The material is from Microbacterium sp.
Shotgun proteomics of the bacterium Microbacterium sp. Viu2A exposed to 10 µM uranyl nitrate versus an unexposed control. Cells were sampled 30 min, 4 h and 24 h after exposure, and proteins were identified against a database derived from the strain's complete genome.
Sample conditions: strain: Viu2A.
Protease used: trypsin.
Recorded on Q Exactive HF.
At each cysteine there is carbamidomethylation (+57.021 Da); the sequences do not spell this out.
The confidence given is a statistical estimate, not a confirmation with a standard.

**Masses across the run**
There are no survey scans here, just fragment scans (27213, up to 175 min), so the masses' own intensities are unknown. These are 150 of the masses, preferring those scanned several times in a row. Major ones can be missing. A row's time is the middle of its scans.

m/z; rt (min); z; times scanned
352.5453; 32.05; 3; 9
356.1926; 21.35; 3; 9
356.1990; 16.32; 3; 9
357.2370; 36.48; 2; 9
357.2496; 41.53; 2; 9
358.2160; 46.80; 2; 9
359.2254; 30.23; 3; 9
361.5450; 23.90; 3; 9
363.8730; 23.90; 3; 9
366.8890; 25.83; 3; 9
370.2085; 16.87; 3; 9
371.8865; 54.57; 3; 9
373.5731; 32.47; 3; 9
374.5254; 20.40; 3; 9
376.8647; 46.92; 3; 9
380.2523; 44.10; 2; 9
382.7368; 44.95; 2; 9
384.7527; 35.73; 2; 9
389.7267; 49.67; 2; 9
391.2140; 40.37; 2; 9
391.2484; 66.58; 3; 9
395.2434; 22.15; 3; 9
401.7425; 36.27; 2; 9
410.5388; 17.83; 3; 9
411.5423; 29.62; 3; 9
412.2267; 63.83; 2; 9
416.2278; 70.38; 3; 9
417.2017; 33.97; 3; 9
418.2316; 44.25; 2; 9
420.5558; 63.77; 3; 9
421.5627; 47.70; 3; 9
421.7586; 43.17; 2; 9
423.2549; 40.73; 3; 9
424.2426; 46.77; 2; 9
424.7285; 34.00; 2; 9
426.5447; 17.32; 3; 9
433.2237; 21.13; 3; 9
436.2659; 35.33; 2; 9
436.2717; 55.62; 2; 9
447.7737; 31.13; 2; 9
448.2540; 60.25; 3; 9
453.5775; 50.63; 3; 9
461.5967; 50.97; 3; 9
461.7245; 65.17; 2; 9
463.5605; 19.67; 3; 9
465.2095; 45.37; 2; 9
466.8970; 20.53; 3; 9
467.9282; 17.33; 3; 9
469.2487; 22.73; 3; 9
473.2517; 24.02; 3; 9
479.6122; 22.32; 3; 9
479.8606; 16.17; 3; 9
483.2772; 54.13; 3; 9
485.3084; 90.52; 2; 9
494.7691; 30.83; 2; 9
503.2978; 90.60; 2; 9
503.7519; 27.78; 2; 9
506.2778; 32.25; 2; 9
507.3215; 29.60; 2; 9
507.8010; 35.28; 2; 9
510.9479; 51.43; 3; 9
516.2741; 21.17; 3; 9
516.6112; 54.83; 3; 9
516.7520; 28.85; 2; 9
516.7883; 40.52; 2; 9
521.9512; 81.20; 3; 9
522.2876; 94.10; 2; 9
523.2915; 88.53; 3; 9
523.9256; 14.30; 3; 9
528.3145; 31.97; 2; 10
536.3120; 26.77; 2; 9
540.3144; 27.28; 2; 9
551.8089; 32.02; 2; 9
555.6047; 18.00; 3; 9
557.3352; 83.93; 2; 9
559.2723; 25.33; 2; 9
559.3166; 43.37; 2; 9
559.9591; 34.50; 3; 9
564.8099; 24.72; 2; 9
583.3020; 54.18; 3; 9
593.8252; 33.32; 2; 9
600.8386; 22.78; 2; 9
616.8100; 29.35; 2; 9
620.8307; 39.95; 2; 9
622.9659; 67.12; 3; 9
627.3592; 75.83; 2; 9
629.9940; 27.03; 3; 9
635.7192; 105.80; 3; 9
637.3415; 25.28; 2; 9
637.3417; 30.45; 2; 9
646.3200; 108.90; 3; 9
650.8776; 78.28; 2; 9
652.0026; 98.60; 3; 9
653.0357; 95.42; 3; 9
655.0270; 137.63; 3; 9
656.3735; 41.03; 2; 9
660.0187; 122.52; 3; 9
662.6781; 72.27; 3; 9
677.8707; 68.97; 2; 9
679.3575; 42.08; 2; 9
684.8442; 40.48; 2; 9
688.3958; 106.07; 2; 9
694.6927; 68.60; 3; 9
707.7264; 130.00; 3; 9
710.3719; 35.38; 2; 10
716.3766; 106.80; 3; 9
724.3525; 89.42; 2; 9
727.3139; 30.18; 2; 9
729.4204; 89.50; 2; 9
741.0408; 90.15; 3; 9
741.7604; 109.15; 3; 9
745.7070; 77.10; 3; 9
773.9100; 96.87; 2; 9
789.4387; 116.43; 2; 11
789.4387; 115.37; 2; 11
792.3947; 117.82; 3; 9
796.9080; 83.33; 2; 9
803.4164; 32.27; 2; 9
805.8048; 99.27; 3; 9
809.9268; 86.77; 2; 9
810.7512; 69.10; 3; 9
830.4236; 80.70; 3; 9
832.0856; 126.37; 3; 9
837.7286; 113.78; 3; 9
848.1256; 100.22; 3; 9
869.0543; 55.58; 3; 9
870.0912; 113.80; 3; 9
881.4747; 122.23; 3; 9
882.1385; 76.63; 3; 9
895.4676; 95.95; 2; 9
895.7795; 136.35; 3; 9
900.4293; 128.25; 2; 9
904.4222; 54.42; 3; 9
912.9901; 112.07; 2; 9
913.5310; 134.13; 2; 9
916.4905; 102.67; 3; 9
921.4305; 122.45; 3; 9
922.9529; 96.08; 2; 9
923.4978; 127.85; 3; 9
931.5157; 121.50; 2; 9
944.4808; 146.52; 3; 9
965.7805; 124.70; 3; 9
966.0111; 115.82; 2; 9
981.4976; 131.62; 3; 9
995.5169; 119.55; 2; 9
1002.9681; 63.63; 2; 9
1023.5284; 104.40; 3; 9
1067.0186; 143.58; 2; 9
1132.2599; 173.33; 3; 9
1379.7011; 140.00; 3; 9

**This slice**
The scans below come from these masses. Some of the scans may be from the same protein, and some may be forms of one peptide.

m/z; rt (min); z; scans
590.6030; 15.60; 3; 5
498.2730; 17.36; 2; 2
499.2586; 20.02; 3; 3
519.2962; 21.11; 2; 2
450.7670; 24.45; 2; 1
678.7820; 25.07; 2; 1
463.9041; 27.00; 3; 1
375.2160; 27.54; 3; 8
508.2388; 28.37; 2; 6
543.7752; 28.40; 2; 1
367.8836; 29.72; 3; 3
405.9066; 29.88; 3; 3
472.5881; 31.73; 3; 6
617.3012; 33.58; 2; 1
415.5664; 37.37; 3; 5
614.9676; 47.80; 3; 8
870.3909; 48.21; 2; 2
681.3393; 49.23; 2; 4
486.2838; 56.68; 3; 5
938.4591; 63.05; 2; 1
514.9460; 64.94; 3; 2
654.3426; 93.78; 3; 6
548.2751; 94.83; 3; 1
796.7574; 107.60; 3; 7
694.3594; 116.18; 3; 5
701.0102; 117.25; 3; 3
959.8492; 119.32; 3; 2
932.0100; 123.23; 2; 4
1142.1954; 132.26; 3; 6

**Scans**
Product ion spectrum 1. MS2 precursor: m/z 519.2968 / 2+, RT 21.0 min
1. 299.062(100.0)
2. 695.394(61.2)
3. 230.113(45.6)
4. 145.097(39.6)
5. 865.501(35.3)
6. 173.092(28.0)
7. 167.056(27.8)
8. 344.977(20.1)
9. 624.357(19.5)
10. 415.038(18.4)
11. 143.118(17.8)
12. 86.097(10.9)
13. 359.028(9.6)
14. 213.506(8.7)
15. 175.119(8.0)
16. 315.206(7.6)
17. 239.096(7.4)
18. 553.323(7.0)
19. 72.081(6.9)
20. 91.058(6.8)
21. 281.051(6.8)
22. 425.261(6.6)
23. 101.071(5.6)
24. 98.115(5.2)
Likeliest peptide: TAGIAAQHLR
Match probability: 99%
Annotated peaks:
86.097: L/I immonium
101.071: Q immonium
145.097: a2
173.092: b2
175.119: y1
230.113: b3
425.261: y3
553.323: y4
624.357: y5
695.394: y6
865.501: y8

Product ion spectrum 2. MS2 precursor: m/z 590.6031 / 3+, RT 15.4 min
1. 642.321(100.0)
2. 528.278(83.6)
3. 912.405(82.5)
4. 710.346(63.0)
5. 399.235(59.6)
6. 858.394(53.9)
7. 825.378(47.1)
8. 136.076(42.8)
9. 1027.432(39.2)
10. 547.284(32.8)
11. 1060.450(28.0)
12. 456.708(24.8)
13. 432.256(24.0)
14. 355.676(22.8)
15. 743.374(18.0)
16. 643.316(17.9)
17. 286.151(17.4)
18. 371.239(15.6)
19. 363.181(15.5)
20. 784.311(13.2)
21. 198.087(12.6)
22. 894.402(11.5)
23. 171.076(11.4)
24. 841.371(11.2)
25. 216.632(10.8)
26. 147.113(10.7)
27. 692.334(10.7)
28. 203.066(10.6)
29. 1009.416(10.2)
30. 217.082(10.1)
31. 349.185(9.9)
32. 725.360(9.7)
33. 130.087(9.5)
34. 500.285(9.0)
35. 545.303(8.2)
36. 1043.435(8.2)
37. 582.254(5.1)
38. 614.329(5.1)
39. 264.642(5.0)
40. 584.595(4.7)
Likeliest peptide: REIENTDSDYDREK
Match probability: 99%
Annotated peaks:
130.087: y1-NH3
136.076: Y immonium
147.113: y1
203.066: internal-DS
216.632: y3 2+
217.082: internal-TD
264.642: b4 2+
286.151: b2
355.676: y5 2+
363.181: b6-H2O 2+
371.239: a3
399.235: b3
432.256: y3
456.708: y7 2+
500.285: a4
528.278: b4
547.284: y4
584.595: prec-H2O 3+
614.329: a5
642.321: b5
692.334: y5-H2O
710.346: y5
725.360: b6-H2O
743.374: b6
825.378: y6
841.371: b7-NH3
858.394: b7
894.402: y7-H2O
912.405: y7
1009.416: y8-H2O
1027.432: y8
1043.435: b9-NH3
1060.450: b9

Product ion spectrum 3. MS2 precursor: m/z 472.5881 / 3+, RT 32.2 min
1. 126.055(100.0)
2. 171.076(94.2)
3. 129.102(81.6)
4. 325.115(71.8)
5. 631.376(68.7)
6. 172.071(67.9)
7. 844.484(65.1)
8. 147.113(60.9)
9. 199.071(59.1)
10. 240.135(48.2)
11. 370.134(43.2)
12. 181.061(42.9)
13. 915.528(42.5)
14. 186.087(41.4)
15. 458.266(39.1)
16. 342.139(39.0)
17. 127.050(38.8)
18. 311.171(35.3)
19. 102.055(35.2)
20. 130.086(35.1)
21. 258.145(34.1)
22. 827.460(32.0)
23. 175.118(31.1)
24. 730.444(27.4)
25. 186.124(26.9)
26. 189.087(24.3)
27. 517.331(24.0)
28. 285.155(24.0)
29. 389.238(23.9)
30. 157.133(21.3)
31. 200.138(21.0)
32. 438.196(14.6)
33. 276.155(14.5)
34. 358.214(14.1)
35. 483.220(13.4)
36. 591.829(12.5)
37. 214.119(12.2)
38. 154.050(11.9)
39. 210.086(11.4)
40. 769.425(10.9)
Likeliest peptide: ESGNLANVNKLEK
Match probability: 99%
Annotated peaks:
102.055: a1
129.102: y1-H2O
130.086: y1-NH3
147.113: y1
172.071: internal-GN
186.087: internal-AN
186.124: internal-NV-CO
189.087: a2
199.071: b2-H2O
214.119: internal-NV
258.145: y2-H2O
276.155: y2
285.155: internal-GNL
370.134: b4-H2O
389.238: y3
458.266: y8 2+
483.220: b5-H2O
517.331: y4
591.829: y11-NH3 2+
631.376: y5
730.444: y6
827.460: y7-NH3
844.484: y7
915.528: y8

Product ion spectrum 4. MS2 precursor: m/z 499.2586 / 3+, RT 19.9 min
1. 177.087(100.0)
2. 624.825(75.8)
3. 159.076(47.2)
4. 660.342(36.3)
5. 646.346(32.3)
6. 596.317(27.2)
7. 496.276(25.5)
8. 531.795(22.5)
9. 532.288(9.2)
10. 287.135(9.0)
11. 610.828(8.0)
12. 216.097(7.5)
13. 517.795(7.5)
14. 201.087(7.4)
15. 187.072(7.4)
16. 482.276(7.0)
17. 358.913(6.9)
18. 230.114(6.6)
Likeliest peptide: RAPRNEAPVAEGASA
Match probability: 90%
Annotated peaks:
159.076: y2-H2O
177.087: y2
187.072: internal-EG
201.087: internal-EA
216.097: internal-GAS
230.114: y3-H2O
287.135: y4-H2O
496.276: b9 2+
531.795: b10 2+
596.317: b11 2+
624.825: b12 2+
660.342: b13 2+

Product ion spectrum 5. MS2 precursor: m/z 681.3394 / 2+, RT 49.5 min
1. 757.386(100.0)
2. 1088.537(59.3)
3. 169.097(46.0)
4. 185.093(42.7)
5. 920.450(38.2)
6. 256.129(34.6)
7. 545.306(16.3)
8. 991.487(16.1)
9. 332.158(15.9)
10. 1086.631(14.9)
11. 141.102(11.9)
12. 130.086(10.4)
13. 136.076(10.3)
Likeliest peptide: TTAPAYPDEGALR
Match probability: 90%
Annotated peaks:
136.076: Y immonium
141.102: internal-AP-CO
169.097: internal-AP
185.093: b2-H2O
256.129: b3-H2O
545.306: y5
757.386: y7
920.450: y8
991.487: y9
1088.537: y10

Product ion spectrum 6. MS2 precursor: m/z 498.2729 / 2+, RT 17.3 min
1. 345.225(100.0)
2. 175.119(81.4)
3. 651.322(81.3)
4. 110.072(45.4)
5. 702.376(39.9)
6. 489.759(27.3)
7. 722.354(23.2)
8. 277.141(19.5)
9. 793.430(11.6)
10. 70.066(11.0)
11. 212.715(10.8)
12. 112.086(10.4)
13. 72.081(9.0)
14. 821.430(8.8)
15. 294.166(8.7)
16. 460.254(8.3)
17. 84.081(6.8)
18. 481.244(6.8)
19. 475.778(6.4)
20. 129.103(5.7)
Likeliest peptide: HRIEDAVR
Match probability: 99%
Annotated peaks:
72.081: V immonium
110.072: H immonium
112.086: R-NH3 immonium
175.119: y1
277.141: b2-NH3
294.166: b2
345.225: y3
460.254: y4
489.759: prec-NH3 2+
651.322: b5
702.376: y6
722.354: b6
793.430: a7
821.430: b7

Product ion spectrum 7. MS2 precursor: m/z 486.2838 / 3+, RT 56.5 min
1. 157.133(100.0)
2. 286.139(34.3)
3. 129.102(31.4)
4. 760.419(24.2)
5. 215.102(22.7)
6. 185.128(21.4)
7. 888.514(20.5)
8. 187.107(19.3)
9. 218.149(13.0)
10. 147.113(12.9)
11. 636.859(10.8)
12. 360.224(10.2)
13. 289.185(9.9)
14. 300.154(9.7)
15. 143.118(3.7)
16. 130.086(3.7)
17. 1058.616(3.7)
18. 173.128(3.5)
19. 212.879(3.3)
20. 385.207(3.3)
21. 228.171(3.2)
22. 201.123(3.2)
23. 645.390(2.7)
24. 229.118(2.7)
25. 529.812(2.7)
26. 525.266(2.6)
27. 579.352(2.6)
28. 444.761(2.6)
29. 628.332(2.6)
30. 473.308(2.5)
Likeliest peptide: AIDVAVKDATLAAAK
Match probability: 99%
Annotated peaks:
129.102: y1-H2O
130.086: y1-NH3
147.113: y1
157.133: a2
185.128: b2
187.107: internal-DV-CO
201.123: y2-NH3
215.102: internal-DV
218.149: y2
228.171: internal-VK
229.118: internal-ID
286.139: internal-DVA
289.185: y3
300.154: b3
360.224: y4
385.207: internal-DVAV
444.761: y9 2+
473.308: y5
529.812: y11 2+
579.352: y12 2+
636.859: y13 2+
645.390: y7
760.419: y8
888.514: y9
1058.616: y11

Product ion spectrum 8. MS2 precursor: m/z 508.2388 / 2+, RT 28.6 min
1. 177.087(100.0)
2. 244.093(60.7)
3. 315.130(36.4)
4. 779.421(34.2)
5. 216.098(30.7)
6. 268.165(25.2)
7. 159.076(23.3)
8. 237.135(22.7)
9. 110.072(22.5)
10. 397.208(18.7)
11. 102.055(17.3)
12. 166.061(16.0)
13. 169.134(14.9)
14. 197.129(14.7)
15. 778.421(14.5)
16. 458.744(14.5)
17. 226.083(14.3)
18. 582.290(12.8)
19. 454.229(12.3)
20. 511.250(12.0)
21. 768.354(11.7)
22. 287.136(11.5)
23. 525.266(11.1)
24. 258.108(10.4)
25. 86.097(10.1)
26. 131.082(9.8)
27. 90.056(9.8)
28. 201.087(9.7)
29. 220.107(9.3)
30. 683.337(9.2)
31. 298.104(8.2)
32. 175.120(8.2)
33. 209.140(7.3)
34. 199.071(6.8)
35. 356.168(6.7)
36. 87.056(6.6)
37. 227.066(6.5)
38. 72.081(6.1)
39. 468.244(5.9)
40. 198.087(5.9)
Likeliest peptide: NEAPVAEGASA
Match probability: 99%
Annotated peaks:
72.081: V immonium
87.056: a1
90.056: y1
102.055: E immonium
159.076: y2-H2O
169.134: internal-PV-CO
177.087: y2
197.129: internal-PV
201.087: internal-EA
216.098: a2
226.083: b2-H2O
227.066: b2-NH3
244.093: b2
258.108: internal-AEG
268.165: internal-APV
287.136: a3
298.104: b3-NH3
315.130: b3
397.208: internal-EAPV
454.229: internal-PVAEG
511.250: b5
525.266: internal-PVAEGA
582.290: b6
683.337: y8-H2O
768.354: b8

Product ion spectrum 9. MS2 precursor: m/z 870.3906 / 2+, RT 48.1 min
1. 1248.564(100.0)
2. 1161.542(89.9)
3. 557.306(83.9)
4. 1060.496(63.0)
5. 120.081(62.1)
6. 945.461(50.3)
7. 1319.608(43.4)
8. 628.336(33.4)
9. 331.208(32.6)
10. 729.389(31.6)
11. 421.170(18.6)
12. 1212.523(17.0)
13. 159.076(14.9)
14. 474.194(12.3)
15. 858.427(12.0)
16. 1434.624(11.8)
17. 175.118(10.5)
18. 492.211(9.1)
Likeliest peptide: TGFDASTDSETAPEGVR
Match probability: 99%
Annotated peaks:
120.081: F immonium
159.076: b2
175.118: y1
331.208: y3
421.170: b4
474.194: b5-H2O
492.211: b5
557.306: y5
628.336: y6
729.389: y7
858.427: y8
945.461: y9
1060.496: y10
1161.542: y11
1248.564: y12
1319.608: y13
1434.624: y14

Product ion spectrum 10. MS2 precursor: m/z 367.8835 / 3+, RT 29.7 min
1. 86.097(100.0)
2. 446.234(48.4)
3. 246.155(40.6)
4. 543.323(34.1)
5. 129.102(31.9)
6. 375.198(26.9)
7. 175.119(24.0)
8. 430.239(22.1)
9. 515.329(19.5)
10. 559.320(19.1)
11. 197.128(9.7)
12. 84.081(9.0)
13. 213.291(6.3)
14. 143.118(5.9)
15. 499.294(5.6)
Likeliest peptide: TRATILAEAR
Match probability: 99%
Annotated peaks:
86.097: L/I immonium
175.119: y1
246.155: y2
375.198: y3
430.239: b4
446.234: y4
515.329: a5
543.323: b5
559.320: y5

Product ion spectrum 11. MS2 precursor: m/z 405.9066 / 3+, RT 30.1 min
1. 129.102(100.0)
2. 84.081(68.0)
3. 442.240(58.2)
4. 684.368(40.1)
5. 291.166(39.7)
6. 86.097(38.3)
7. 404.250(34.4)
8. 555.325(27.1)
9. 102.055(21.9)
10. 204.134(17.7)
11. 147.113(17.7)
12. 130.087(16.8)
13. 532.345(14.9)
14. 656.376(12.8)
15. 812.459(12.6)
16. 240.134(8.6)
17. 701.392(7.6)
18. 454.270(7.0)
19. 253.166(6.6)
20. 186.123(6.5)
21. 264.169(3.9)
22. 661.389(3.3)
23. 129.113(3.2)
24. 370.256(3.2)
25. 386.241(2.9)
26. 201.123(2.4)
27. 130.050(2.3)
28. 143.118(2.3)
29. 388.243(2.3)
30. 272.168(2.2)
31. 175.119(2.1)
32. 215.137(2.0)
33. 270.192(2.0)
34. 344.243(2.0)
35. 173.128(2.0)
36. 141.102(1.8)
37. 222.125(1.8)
Likeliest peptide: IRGDLEKLSGK
Match probability: 99%
Annotated peaks:
84.081: K-NH3 immonium
86.097: L/I immonium
102.055: E immonium
129.102: y1-H2O
129.113: R immonium
130.087: y1-NH3
147.113: y1
173.128: internal-LS-CO
186.123: y2-H2O
201.123: internal-LS
204.134: y2
253.166: b2-NH3
270.192: b2
291.166: y3
386.241: y4-H2O
404.250: y4
442.240: b4
454.270: b8-H2O 2+
532.345: y5
555.325: b5
656.376: a6
661.389: y6
684.368: b6
812.459: b7

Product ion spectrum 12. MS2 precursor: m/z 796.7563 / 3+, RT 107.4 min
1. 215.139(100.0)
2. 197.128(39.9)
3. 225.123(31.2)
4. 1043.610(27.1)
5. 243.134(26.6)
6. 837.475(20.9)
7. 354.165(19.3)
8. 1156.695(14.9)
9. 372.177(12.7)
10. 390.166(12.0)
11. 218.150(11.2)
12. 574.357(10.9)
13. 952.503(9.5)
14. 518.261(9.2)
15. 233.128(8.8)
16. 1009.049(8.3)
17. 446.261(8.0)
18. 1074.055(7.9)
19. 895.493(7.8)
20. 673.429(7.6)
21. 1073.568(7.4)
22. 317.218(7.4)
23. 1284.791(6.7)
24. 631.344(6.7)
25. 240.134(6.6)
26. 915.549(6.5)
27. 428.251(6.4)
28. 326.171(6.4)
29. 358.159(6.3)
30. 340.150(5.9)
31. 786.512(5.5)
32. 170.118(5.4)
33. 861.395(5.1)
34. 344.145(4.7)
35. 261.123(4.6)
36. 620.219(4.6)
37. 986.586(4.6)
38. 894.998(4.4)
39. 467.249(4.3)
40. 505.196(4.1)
Likeliest peptide: EIELDDPYEKIGAELVKEVAK
Match probability: 99%
Annotated peaks:
215.139: a2
218.150: y2
225.123: b2-H2O
233.128: internal-PY-CO
243.134: b2
261.123: internal-PY
317.218: y3
340.150: internal-ELD-H2O
344.145: internal-LDD
354.165: b3-H2O
358.159: internal-ELD
372.177: b3
390.166: internal-PYE
428.251: y4-H2O
446.261: y4
467.249: b4-H2O
505.196: internal-DPYE
518.261: internal-PYEK
574.357: y5
631.344: internal-PYEKI
673.429: y6
786.512: y7
837.475: y15 2+
894.998: y16 2+
895.493: y16 2+ M+1
915.549: y8
952.503: y17 2+
986.586: y9
1009.049: y18 2+
1043.610: y10
1073.568: y19 2+
1156.695: y11
1284.791: y12

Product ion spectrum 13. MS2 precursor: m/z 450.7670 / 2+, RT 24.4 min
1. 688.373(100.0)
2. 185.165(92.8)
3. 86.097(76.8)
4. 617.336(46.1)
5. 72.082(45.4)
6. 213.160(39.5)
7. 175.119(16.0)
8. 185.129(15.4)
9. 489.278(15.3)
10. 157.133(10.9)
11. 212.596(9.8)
Likeliest peptide: VLAGAGVASR
Match probability: 90%
Annotated peaks:
72.082: V immonium
86.097: L/I immonium
157.133: internal-LA-CO
175.119: y1
185.129: internal-LA
185.165: a2
213.160: b2
489.278: y5
617.336: y7
688.373: y8

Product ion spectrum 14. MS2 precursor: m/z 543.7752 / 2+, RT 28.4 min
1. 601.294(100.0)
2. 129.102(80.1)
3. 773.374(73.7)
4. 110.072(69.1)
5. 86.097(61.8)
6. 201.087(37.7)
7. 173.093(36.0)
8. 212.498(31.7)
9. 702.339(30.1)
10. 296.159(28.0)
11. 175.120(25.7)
Likeliest peptide: EAIATPEEAR
Match probability: 99%
Annotated peaks:
86.097: L/I immonium
173.093: a2
175.120: y1
201.087: b2
296.159: b3-H2O
601.294: y5
702.339: y6
773.374: y7

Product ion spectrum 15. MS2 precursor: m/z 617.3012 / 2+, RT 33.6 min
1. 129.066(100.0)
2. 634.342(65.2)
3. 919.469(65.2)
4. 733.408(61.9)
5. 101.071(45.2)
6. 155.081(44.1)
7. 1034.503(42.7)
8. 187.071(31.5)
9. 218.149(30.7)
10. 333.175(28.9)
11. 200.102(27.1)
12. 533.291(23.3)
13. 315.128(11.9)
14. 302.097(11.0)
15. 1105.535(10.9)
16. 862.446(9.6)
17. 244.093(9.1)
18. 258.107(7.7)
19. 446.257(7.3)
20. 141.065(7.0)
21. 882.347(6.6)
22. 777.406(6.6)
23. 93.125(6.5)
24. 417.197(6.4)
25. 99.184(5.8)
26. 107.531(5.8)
Likeliest peptide: GAADGEVTSIDAK
Match probability: 99%
Annotated peaks:
101.071: a2
129.066: b2
187.071: internal-AD
200.102: b3
218.149: y2
244.093: internal-ADG
258.107: internal-AAD
302.097: internal-DGE
315.128: b4
333.175: y3
417.197: internal-EVTS
446.257: y4
533.291: y5
634.342: y6
733.408: y7
862.446: y8
919.469: y9
1034.503: y10
1105.535: y11

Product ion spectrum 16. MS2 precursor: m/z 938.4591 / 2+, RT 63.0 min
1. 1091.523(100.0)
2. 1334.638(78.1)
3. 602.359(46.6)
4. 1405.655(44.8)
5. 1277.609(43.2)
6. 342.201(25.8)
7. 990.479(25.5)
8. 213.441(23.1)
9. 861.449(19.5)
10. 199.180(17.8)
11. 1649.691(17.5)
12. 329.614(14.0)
Likeliest peptide: LLDEAGWTEGSDGIREK
Match probability: 99%
Annotated peaks:
199.180: a2
342.201: b3
602.359: y5
861.449: y8
990.479: y9
1091.523: y10
1277.609: y11
1334.638: y12
1405.655: y13

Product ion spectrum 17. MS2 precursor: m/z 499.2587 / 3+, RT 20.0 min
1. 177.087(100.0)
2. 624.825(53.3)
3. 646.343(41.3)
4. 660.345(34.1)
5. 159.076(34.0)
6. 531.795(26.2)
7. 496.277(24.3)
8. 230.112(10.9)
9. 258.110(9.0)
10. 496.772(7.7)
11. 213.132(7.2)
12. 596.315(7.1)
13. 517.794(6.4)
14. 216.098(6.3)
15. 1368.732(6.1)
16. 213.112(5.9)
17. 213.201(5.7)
The same precursor as scan 4 and at about the same time. The peaks in common include scan 4's b9 2+, b10 2+, b11 2+, b12 2+, b13 2+ and y2.
Likeliest peptide: RAPRNEAPVAEGASA
Match probability: 90%
Annotated peaks:
159.076: y2-H2O
177.087: y2
216.098: internal-GAS
230.112: y3-H2O
258.110: internal-AEG
496.277: b9 2+
531.795: b10 2+
596.315: b11 2+
624.825: b12 2+
660.345: b13 2+

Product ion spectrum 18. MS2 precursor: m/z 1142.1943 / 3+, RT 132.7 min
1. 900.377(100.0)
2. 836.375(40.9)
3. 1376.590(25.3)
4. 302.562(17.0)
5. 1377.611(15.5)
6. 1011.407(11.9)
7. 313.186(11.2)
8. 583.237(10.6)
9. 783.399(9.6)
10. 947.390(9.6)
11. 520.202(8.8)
Likeliest peptide: QIAWNGLGYEEDPAGSLTLFSFQPGYSDSM[Oxidation]K
Match probability: 60%
Runners-up: something unlisted, 40%
Annotated peaks:
313.186: b3
520.202: internal-PGYSD
583.237: y5
836.375: y8-CH4SO
900.377: y8
1011.407: y9-NH3
1376.590: b12

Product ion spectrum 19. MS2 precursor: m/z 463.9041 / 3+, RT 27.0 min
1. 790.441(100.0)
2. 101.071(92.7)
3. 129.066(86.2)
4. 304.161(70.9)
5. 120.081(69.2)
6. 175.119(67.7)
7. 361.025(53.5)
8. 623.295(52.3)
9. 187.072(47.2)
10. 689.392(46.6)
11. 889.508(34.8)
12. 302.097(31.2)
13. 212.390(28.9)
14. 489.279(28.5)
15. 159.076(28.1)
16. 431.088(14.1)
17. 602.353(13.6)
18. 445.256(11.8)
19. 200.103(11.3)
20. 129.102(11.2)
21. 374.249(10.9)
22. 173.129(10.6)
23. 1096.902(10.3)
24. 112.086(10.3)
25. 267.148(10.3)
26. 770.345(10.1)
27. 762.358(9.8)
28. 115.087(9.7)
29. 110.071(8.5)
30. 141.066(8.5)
Compared with scan 15, the neutral mass is about 156.10 Da heavier. Recurring here: that scan's b2 and b3. Shifted by that mass: that scan's y2 to 374.249 (y3 here), y3 to 489.279 (y4 here), y4 to 602.353 (y5 here), y5 to 689.392 (y6 here), y6 to 790.441 (y7 here).
Likeliest peptide: GAADGEVTSIDAKR
Match probability: 99%
Annotated peaks:
101.071: a2
112.086: R-NH3 immonium
129.066: b2
159.076: internal-AD-CO
175.119: y1
187.072: internal-AD
200.103: b3
302.097: internal-DGE
374.249: y3
445.256: y8 2+
489.279: y4
602.353: y5
689.392: y6
790.441: y7
889.508: y8

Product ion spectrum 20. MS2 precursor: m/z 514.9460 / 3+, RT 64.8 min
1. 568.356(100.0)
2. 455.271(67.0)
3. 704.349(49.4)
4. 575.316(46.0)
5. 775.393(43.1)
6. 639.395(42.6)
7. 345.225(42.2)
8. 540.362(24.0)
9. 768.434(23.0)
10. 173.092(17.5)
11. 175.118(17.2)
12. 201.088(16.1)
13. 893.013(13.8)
Likeliest peptide: RNALIAEAETEVAR
Match probability: 99%
Annotated peaks:
173.092: internal-AE-CO
175.118: y1
201.088: internal-AE
345.225: y3
455.271: b4
540.362: a5
568.356: b5
575.316: y5
639.395: b6
704.349: y6
768.434: b7
775.393: y7

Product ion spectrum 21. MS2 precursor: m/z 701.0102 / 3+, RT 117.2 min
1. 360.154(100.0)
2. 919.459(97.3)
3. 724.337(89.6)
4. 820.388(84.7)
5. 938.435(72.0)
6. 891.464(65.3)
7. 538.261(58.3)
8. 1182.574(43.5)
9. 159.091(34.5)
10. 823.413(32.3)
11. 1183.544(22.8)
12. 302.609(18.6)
Likeliest peptide: SSLDRFNVPFDVWFSER
Match probability: 90%
Annotated peaks:
159.091: W immonium
360.154: internal-PFD
538.261: y4
724.337: y5
820.388: b7
823.413: y6
891.464: a8
919.459: b8
938.435: y7
1182.574: y9

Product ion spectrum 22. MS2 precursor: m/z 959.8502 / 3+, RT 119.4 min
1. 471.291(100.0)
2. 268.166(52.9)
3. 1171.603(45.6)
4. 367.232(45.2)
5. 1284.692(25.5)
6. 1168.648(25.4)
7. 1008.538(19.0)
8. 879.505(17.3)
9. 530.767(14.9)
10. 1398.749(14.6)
Likeliest peptide: LGAPGLVVVESDEDVLLYETGHIPGAVK
Match probability: 60%
Runners-up: something unlisted, 40%
Annotated peaks:
268.166: internal-PGL
367.232: internal-PGLV
471.291: y5
879.505: y9
1008.538: y10
1171.603: y11
1284.692: y12

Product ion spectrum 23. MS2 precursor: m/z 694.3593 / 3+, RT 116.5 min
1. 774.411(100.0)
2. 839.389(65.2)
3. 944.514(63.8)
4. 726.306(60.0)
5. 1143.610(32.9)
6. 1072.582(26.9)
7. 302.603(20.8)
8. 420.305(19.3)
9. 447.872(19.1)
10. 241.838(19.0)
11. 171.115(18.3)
Likeliest peptide: NPEADAQLVAQGIAEQLSAR
Match probability: 90%
Annotated peaks:
171.115: internal-VA
726.306: b7
774.411: y7
839.389: b8
944.514: y9
1072.582: y10
1143.610: y11

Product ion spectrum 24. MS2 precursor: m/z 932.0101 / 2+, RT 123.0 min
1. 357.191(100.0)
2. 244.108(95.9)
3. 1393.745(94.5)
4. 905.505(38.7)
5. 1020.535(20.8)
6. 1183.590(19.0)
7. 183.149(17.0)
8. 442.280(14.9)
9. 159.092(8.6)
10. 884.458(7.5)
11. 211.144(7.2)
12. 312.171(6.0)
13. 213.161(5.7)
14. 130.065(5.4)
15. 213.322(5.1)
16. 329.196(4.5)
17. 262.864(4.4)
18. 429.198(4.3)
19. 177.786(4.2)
Likeliest peptide: WGLIPLYN[Deamidated]GPQIYTVK
Match probability: 90%
Annotated peaks:
159.092: W immonium
183.149: internal-IP-CO
211.144: internal-IP
244.108: b2
329.196: a3
357.191: b3
905.505: y8
1020.535: y9
1183.590: y10
1393.745: y12

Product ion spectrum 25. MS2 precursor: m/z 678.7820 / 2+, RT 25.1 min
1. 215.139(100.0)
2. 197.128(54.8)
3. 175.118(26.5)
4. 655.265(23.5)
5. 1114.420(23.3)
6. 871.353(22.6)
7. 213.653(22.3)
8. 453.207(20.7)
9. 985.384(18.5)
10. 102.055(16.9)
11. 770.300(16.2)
Likeliest peptide: EIENTDSDYDR
Match probability: 99%
Annotated peaks:
102.055: a1
175.118: y1
215.139: a2
453.207: y3
655.265: y5
770.300: y6
871.353: y7
985.384: y8
1114.420: y9

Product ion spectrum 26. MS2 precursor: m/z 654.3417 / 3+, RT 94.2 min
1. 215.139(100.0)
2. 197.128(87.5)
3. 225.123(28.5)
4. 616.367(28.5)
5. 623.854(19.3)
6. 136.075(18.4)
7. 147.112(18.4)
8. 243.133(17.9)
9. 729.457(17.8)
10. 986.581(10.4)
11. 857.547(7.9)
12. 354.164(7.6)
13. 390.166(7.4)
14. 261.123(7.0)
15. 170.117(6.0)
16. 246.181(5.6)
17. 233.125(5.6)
Relative to scan 12, this peptide measures about 427.24 Da lighter. Shared peaks include that scan's b2. Moved by the same mass: scan 12's y5 to 147.112 (y1 here), y6 to 246.181 (y2 here), y10 to 616.367 (y6 here), y11 to 729.457 (y7 here), y12 to 857.547 (y8 here).
Likeliest peptide: EIELDDPYEKIGAELVK
Match probability: 99%
Annotated peaks:
136.075: Y immonium
147.112: y1
215.139: a2
225.123: b2-H2O
243.133: b2
246.181: y2
261.123: internal-PY
354.164: b3-H2O
390.166: internal-PYE
616.367: y6
623.854: y11 2+
729.457: y7
857.547: y8
986.581: y9

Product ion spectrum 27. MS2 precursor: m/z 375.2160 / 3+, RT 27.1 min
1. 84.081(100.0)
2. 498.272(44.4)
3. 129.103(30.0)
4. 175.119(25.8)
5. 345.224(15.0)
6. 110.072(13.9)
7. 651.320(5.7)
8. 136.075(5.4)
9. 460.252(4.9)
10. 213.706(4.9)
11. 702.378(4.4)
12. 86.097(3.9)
Compared with scan 6, this peptide measures about 128.09 Da heavier. Shared peaks include scan 6's y1, y3, y4 and y6.
Likeliest peptide: KHRIEDAVR
Match probability: 99%
Annotated peaks:
84.081: K-NH3 immonium
86.097: L/I immonium
110.072: H immonium
175.119: y1
345.224: y3
460.252: y4
498.272: y8 2+
702.378: y6

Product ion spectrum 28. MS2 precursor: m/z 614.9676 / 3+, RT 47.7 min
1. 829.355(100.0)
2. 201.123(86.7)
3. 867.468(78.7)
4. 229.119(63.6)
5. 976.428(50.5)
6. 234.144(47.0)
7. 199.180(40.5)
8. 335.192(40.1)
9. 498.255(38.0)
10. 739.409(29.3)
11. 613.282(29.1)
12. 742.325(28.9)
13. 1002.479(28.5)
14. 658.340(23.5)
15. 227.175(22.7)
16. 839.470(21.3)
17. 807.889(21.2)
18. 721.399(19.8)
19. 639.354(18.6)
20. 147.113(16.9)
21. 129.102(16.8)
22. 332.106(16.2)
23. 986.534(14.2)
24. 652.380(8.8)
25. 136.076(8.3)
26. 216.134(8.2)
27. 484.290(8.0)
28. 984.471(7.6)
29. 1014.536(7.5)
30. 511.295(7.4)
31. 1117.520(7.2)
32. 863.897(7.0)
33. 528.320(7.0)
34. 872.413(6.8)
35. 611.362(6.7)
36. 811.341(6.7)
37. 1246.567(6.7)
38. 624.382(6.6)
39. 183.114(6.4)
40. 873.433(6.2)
Likeliest peptide: VEVRPASQFSEDYTSK
Match probability: 99%
Annotated peaks:
129.102: y1-H2O
136.076: Y immonium
147.113: y1
201.123: a2
216.134: y2-H2O
229.119: b2
234.144: y2
332.106: internal-SED
335.192: y3
484.290: b4
498.255: y4
613.282: y5
624.382: a6
652.380: b6
721.399: b7-H2O
739.409: b7
742.325: y6
807.889: y14 2+
811.341: y7-H2O
829.355: y7
839.470: a8
863.897: y15-NH3 2+
867.468: b8
872.413: y15 2+
976.428: y8
1014.536: b9

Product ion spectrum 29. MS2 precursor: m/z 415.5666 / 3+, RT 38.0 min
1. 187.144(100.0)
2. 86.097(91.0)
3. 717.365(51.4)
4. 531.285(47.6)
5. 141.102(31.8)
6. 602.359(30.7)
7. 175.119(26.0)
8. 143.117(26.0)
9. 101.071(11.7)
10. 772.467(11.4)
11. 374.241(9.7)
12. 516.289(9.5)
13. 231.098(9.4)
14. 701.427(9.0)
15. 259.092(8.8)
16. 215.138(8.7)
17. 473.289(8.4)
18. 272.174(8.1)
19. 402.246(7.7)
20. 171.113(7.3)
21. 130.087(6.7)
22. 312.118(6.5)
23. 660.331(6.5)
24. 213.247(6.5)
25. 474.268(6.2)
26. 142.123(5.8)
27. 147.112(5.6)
Likeliest peptide: TIEEAVAIRDK
Match probability: 99%
Annotated peaks:
86.097: L/I immonium
130.087: y1-NH3
143.117: internal-AV-CO
147.112: y1
171.113: internal-AV
187.144: a2
215.138: b2
231.098: internal-EE-CO
259.092: internal-EE
602.359: y5
701.427: y6
772.467: y7

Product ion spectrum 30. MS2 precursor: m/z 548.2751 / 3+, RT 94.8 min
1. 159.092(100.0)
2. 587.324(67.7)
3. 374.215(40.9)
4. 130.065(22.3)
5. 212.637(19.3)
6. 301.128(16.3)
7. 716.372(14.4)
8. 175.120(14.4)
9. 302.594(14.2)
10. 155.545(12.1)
Likeliest peptide: AAWNIANWENVAQR
Match probability: 90%
Annotated peaks:
159.092: W immonium
175.120: y1
301.128: internal-WN
374.215: y3
587.324: y5
716.372: y6

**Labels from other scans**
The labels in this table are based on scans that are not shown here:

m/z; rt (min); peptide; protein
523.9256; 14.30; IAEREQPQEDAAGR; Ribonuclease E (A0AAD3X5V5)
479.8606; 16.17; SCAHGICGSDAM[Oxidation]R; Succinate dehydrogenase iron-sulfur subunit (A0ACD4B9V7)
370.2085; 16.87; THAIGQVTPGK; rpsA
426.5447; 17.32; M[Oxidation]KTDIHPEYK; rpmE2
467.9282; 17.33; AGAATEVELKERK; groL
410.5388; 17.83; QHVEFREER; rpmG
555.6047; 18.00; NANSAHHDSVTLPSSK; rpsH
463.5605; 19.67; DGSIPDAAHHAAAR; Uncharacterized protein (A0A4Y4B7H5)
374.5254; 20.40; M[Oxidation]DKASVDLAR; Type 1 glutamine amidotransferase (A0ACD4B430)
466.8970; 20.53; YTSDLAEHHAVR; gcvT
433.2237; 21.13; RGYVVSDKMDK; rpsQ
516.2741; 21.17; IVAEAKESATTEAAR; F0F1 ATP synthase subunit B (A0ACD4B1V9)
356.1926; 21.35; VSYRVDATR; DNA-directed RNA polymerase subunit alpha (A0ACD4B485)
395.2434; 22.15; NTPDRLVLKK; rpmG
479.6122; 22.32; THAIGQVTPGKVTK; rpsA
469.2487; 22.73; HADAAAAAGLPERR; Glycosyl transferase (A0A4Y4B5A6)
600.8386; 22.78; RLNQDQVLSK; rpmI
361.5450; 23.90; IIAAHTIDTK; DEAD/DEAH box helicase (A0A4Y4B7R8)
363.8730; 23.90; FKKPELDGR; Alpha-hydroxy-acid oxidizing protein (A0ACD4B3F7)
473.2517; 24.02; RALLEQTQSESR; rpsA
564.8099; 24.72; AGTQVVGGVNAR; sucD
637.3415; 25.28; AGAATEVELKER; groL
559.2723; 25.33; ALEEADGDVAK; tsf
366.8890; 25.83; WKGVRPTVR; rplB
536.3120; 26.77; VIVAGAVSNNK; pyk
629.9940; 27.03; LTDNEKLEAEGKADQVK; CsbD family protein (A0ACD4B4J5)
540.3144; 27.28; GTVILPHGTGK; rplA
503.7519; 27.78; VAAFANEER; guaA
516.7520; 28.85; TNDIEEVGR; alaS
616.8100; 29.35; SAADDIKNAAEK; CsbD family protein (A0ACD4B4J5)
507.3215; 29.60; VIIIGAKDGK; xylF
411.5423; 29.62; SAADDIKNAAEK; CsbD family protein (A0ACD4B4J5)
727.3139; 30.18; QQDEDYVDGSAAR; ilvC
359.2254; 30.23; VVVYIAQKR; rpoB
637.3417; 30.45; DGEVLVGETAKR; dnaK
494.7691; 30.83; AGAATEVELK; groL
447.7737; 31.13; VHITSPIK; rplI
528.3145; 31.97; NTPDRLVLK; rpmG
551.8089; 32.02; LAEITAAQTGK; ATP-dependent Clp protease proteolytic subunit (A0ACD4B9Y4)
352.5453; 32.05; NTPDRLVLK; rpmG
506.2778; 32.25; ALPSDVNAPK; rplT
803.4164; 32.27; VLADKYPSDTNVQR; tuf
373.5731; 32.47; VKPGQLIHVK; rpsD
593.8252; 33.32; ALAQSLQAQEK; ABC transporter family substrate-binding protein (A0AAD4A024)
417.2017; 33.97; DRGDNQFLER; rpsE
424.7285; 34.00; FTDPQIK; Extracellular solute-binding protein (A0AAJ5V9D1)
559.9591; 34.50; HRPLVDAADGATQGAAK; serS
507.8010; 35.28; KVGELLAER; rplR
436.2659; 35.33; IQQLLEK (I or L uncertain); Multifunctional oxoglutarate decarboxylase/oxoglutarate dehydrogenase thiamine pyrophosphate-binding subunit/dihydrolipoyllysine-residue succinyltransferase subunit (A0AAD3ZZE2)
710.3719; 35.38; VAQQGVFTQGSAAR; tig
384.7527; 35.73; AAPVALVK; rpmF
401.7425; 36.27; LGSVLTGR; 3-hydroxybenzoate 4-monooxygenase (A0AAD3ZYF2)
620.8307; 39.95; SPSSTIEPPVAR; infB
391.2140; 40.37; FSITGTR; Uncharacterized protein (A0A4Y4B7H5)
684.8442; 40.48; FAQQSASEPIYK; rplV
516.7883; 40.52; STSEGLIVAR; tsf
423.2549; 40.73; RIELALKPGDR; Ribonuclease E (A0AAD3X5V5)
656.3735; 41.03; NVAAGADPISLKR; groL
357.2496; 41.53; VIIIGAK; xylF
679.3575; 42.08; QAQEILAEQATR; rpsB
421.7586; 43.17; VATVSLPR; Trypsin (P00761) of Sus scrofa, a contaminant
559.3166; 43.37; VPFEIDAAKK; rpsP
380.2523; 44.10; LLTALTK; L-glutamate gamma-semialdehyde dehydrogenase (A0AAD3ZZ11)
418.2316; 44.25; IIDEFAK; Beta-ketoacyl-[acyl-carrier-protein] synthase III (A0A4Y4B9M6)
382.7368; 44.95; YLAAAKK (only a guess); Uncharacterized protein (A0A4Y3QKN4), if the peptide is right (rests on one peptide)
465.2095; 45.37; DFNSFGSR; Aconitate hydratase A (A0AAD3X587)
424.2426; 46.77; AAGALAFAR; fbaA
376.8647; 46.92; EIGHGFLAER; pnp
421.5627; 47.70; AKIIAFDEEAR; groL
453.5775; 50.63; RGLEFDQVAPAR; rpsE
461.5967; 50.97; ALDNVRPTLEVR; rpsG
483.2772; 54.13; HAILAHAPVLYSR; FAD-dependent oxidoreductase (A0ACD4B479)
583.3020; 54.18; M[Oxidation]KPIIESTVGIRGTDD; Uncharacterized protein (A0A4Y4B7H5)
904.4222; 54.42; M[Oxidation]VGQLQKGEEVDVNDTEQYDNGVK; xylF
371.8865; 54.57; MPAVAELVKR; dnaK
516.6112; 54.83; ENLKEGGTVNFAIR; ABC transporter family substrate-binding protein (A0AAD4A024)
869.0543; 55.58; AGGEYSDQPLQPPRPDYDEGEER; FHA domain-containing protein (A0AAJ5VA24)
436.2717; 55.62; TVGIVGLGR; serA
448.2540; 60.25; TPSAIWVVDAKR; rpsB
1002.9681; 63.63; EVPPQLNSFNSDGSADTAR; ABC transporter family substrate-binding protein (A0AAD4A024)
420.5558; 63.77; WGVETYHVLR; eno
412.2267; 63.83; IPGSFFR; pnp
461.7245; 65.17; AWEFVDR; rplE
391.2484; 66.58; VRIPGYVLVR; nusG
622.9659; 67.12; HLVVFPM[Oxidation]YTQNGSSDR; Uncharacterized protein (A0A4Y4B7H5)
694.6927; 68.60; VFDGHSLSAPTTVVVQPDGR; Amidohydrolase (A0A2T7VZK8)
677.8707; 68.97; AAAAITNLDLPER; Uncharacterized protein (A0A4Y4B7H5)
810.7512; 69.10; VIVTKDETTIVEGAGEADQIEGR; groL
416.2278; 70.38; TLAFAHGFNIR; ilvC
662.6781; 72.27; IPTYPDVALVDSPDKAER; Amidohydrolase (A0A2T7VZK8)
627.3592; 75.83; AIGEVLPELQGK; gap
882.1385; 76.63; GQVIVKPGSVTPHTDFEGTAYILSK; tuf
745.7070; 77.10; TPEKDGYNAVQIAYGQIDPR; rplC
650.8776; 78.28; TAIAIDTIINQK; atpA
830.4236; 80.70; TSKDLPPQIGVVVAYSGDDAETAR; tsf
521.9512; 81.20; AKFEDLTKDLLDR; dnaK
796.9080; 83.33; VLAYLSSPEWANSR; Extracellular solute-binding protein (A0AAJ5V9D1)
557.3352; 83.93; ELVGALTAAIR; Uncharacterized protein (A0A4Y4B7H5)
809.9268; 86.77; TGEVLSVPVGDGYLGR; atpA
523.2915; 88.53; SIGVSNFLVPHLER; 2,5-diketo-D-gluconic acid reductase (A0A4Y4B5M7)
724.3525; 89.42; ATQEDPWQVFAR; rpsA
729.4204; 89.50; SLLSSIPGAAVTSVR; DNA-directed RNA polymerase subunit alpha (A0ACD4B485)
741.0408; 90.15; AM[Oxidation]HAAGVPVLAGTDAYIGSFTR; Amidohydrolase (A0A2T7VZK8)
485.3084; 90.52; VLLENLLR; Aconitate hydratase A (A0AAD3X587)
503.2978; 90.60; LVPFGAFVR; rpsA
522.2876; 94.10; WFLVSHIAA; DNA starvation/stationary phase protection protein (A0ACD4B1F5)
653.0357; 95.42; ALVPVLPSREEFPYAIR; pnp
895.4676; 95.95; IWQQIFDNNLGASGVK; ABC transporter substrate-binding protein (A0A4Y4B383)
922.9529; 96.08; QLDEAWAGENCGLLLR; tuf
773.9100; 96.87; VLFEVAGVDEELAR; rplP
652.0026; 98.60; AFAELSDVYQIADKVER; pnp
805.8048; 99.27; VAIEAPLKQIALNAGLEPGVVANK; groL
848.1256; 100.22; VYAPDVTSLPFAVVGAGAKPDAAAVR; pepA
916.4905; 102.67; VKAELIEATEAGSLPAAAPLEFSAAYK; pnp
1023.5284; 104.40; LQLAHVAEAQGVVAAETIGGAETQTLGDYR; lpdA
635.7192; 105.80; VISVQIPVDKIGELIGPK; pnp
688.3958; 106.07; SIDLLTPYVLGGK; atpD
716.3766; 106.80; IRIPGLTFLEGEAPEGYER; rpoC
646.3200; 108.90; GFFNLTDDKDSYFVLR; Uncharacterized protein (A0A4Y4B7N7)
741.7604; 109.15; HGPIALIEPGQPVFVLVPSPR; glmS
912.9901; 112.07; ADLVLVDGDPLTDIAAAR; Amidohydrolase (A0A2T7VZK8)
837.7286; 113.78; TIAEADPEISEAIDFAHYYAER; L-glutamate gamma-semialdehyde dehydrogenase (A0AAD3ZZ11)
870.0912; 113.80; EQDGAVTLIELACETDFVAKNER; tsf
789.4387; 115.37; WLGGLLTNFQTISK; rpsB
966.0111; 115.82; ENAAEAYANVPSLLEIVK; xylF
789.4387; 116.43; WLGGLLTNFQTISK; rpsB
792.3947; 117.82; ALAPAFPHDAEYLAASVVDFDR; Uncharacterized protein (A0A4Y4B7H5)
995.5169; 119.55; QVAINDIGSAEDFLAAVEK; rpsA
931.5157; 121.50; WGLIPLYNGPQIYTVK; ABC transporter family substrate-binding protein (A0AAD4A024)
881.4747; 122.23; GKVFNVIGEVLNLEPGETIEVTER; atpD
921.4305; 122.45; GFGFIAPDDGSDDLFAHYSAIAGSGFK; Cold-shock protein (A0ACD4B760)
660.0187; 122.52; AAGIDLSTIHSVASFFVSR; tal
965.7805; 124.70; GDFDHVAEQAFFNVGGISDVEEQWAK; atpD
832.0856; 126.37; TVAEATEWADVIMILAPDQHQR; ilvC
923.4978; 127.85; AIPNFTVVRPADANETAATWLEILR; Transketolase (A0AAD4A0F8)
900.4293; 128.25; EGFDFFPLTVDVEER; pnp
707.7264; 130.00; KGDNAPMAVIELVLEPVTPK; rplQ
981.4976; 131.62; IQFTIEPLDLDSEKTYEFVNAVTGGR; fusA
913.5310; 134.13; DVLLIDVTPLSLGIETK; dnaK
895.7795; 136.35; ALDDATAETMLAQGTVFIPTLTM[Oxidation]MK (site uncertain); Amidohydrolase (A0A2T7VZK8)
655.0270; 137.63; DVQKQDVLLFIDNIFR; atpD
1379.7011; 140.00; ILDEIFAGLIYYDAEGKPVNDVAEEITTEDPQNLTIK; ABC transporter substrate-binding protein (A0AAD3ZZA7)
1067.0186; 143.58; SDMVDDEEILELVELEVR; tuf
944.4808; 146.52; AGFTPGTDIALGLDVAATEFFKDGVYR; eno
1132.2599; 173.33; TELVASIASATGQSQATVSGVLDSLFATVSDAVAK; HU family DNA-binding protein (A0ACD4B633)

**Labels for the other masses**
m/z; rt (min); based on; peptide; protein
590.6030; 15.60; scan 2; REIENTDSDYDREK; groL
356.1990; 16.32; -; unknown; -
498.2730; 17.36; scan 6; HRIEDAVR; groL
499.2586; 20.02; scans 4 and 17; RAPRNEAPVAEGASA; rpsC
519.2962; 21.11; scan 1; TAGIAAQHLR; Amidohydrolase (A0ACD4B6Y9)
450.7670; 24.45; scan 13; VLAGAGVASR; Pseudouridine synthase (A0AAD3X8E8)
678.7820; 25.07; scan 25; EIENTDSDYDR; groL
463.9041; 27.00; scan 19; GAADGEVTSIDAKR; PepSY domain-containing protein (A0AAJ6AN71)
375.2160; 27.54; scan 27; KHRIEDAVR; groL
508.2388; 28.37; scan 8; NEAPVAEGASA; rpsC
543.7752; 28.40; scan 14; EAIATPEEAR; Helix-turn-helix domain-containing protein (A0ACD4B2Q4)
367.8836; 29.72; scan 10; TRATILAEAR; TetR/AcrR family transcriptional regulator (A0AAJ5VBY1)
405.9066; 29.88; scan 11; IRGDLEKLSGK; rpsC
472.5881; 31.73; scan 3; ESGNLANVNKLEK; Superoxide dismutase (A0ACD4B9N3)
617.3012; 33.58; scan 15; GAADGEVTSIDAK; PepSY domain-containing protein (A0AAJ6AN71)
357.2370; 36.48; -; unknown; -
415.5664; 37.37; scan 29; TIEEAVAIRDK; FAD-dependent oxidoreductase (A0AAJ5VEQ5)
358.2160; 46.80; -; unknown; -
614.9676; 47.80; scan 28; VEVRPASQFSEDYTSK; ABC transporter family substrate-binding protein (A0AAD4A024)
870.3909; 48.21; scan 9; TGFDASTDSETAPEGVR; Pseudouridine synthase (A0AAD3X8E8)
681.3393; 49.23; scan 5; TTAPAYPDEGALR; Sulfurtransferase (A0A4Y4B5P2)
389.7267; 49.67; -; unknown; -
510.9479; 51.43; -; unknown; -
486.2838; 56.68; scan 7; AIDVAVKDATLAAAK; BMP family ABC transporter substrate-binding protein (A0ACD4B9L2)
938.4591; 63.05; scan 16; LLDEAGWTEGSDGIREK; ABC transporter family substrate-binding protein (A0AAD4A024)
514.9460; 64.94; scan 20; RNALIAEAETEVAR; DivIVA domain-containing protein (A0ACD4B9V8)
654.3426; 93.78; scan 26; EIELDDPYEKIGAELVK; groL
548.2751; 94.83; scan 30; AAWNIANWENVAQR; Superoxide dismutase (A0ACD4B9N3)
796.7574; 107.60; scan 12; EIELDDPYEKIGAELVKEVAK; groL
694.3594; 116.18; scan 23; NPEADAQLVAQGIAEQLSAR; rpsC
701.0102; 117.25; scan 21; SSLDRFNVPFDVWFSER; argS
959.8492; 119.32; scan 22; LGAPGLVVVESDEDVLLYETGHIPGAVK (uncertain); Sulfurtransferase (A0A4Y4B5P2), if the peptide is right
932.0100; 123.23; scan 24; WGLIPLYN[Deamidated]GPQIYTVK; ABC transporter family substrate-binding protein (A0AAD4A024)
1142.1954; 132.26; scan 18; QIAWNGLGYEEDPAGSLTLFSFQPGYSDSM[Oxidation]K (uncertain); ABC transporter family substrate-binding protein (A0AAD4A024), if the peptide is right

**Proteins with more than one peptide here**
- Scans 2, 6, 12, 25, 26 and 27: 6 peptides of Chaperonin GroEL (groL, A0ACD4B3T3, Microbacterium maritypicum). These scans cover residues 58-78, 349-362 and 391-399 of its 539 residues.
- Scans 3 and 30: 2 peptides of Superoxide dismutase (NMQ05_07460, A0ACD4B9N3, Microbacterium maritypicum). These scans cover residues 52-64 and 180-193 of its 208 residues.
- Scans 4, 8, 11, 17 and 23: 4 peptides of 30S ribosomal protein S3 (rpsC, A0ACD4B4N2, Microbacterium maritypicum). These scans cover residues 91-101, 112-131 and 237-251 of its 251 residues.
- Scans 9 and 13: 2 peptides of Pseudouridine synthase (F6W70_10690, A0AAD3X8E8, Microbacterium maritypicum). These scans cover residues 2-18 and 22-31 of its 268 residues.
- Scans 15 and 19: 2 peptides of PepSY domain-containing protein (PWF71_17220, A0AAJ6AN71, Microbacterium maritypicum). These scans cover residues 168-181 of its 287 residues.
- Scans 16, 24 and 28: 3 peptides of ABC transporter family substrate-binding protein (F6W70_09620, A0AAD4A024, Microbacterium maritypicum). These scans cover residues 384-400, 438-453 and 525-540 of its 569 residues. Scan 18 may belong here too.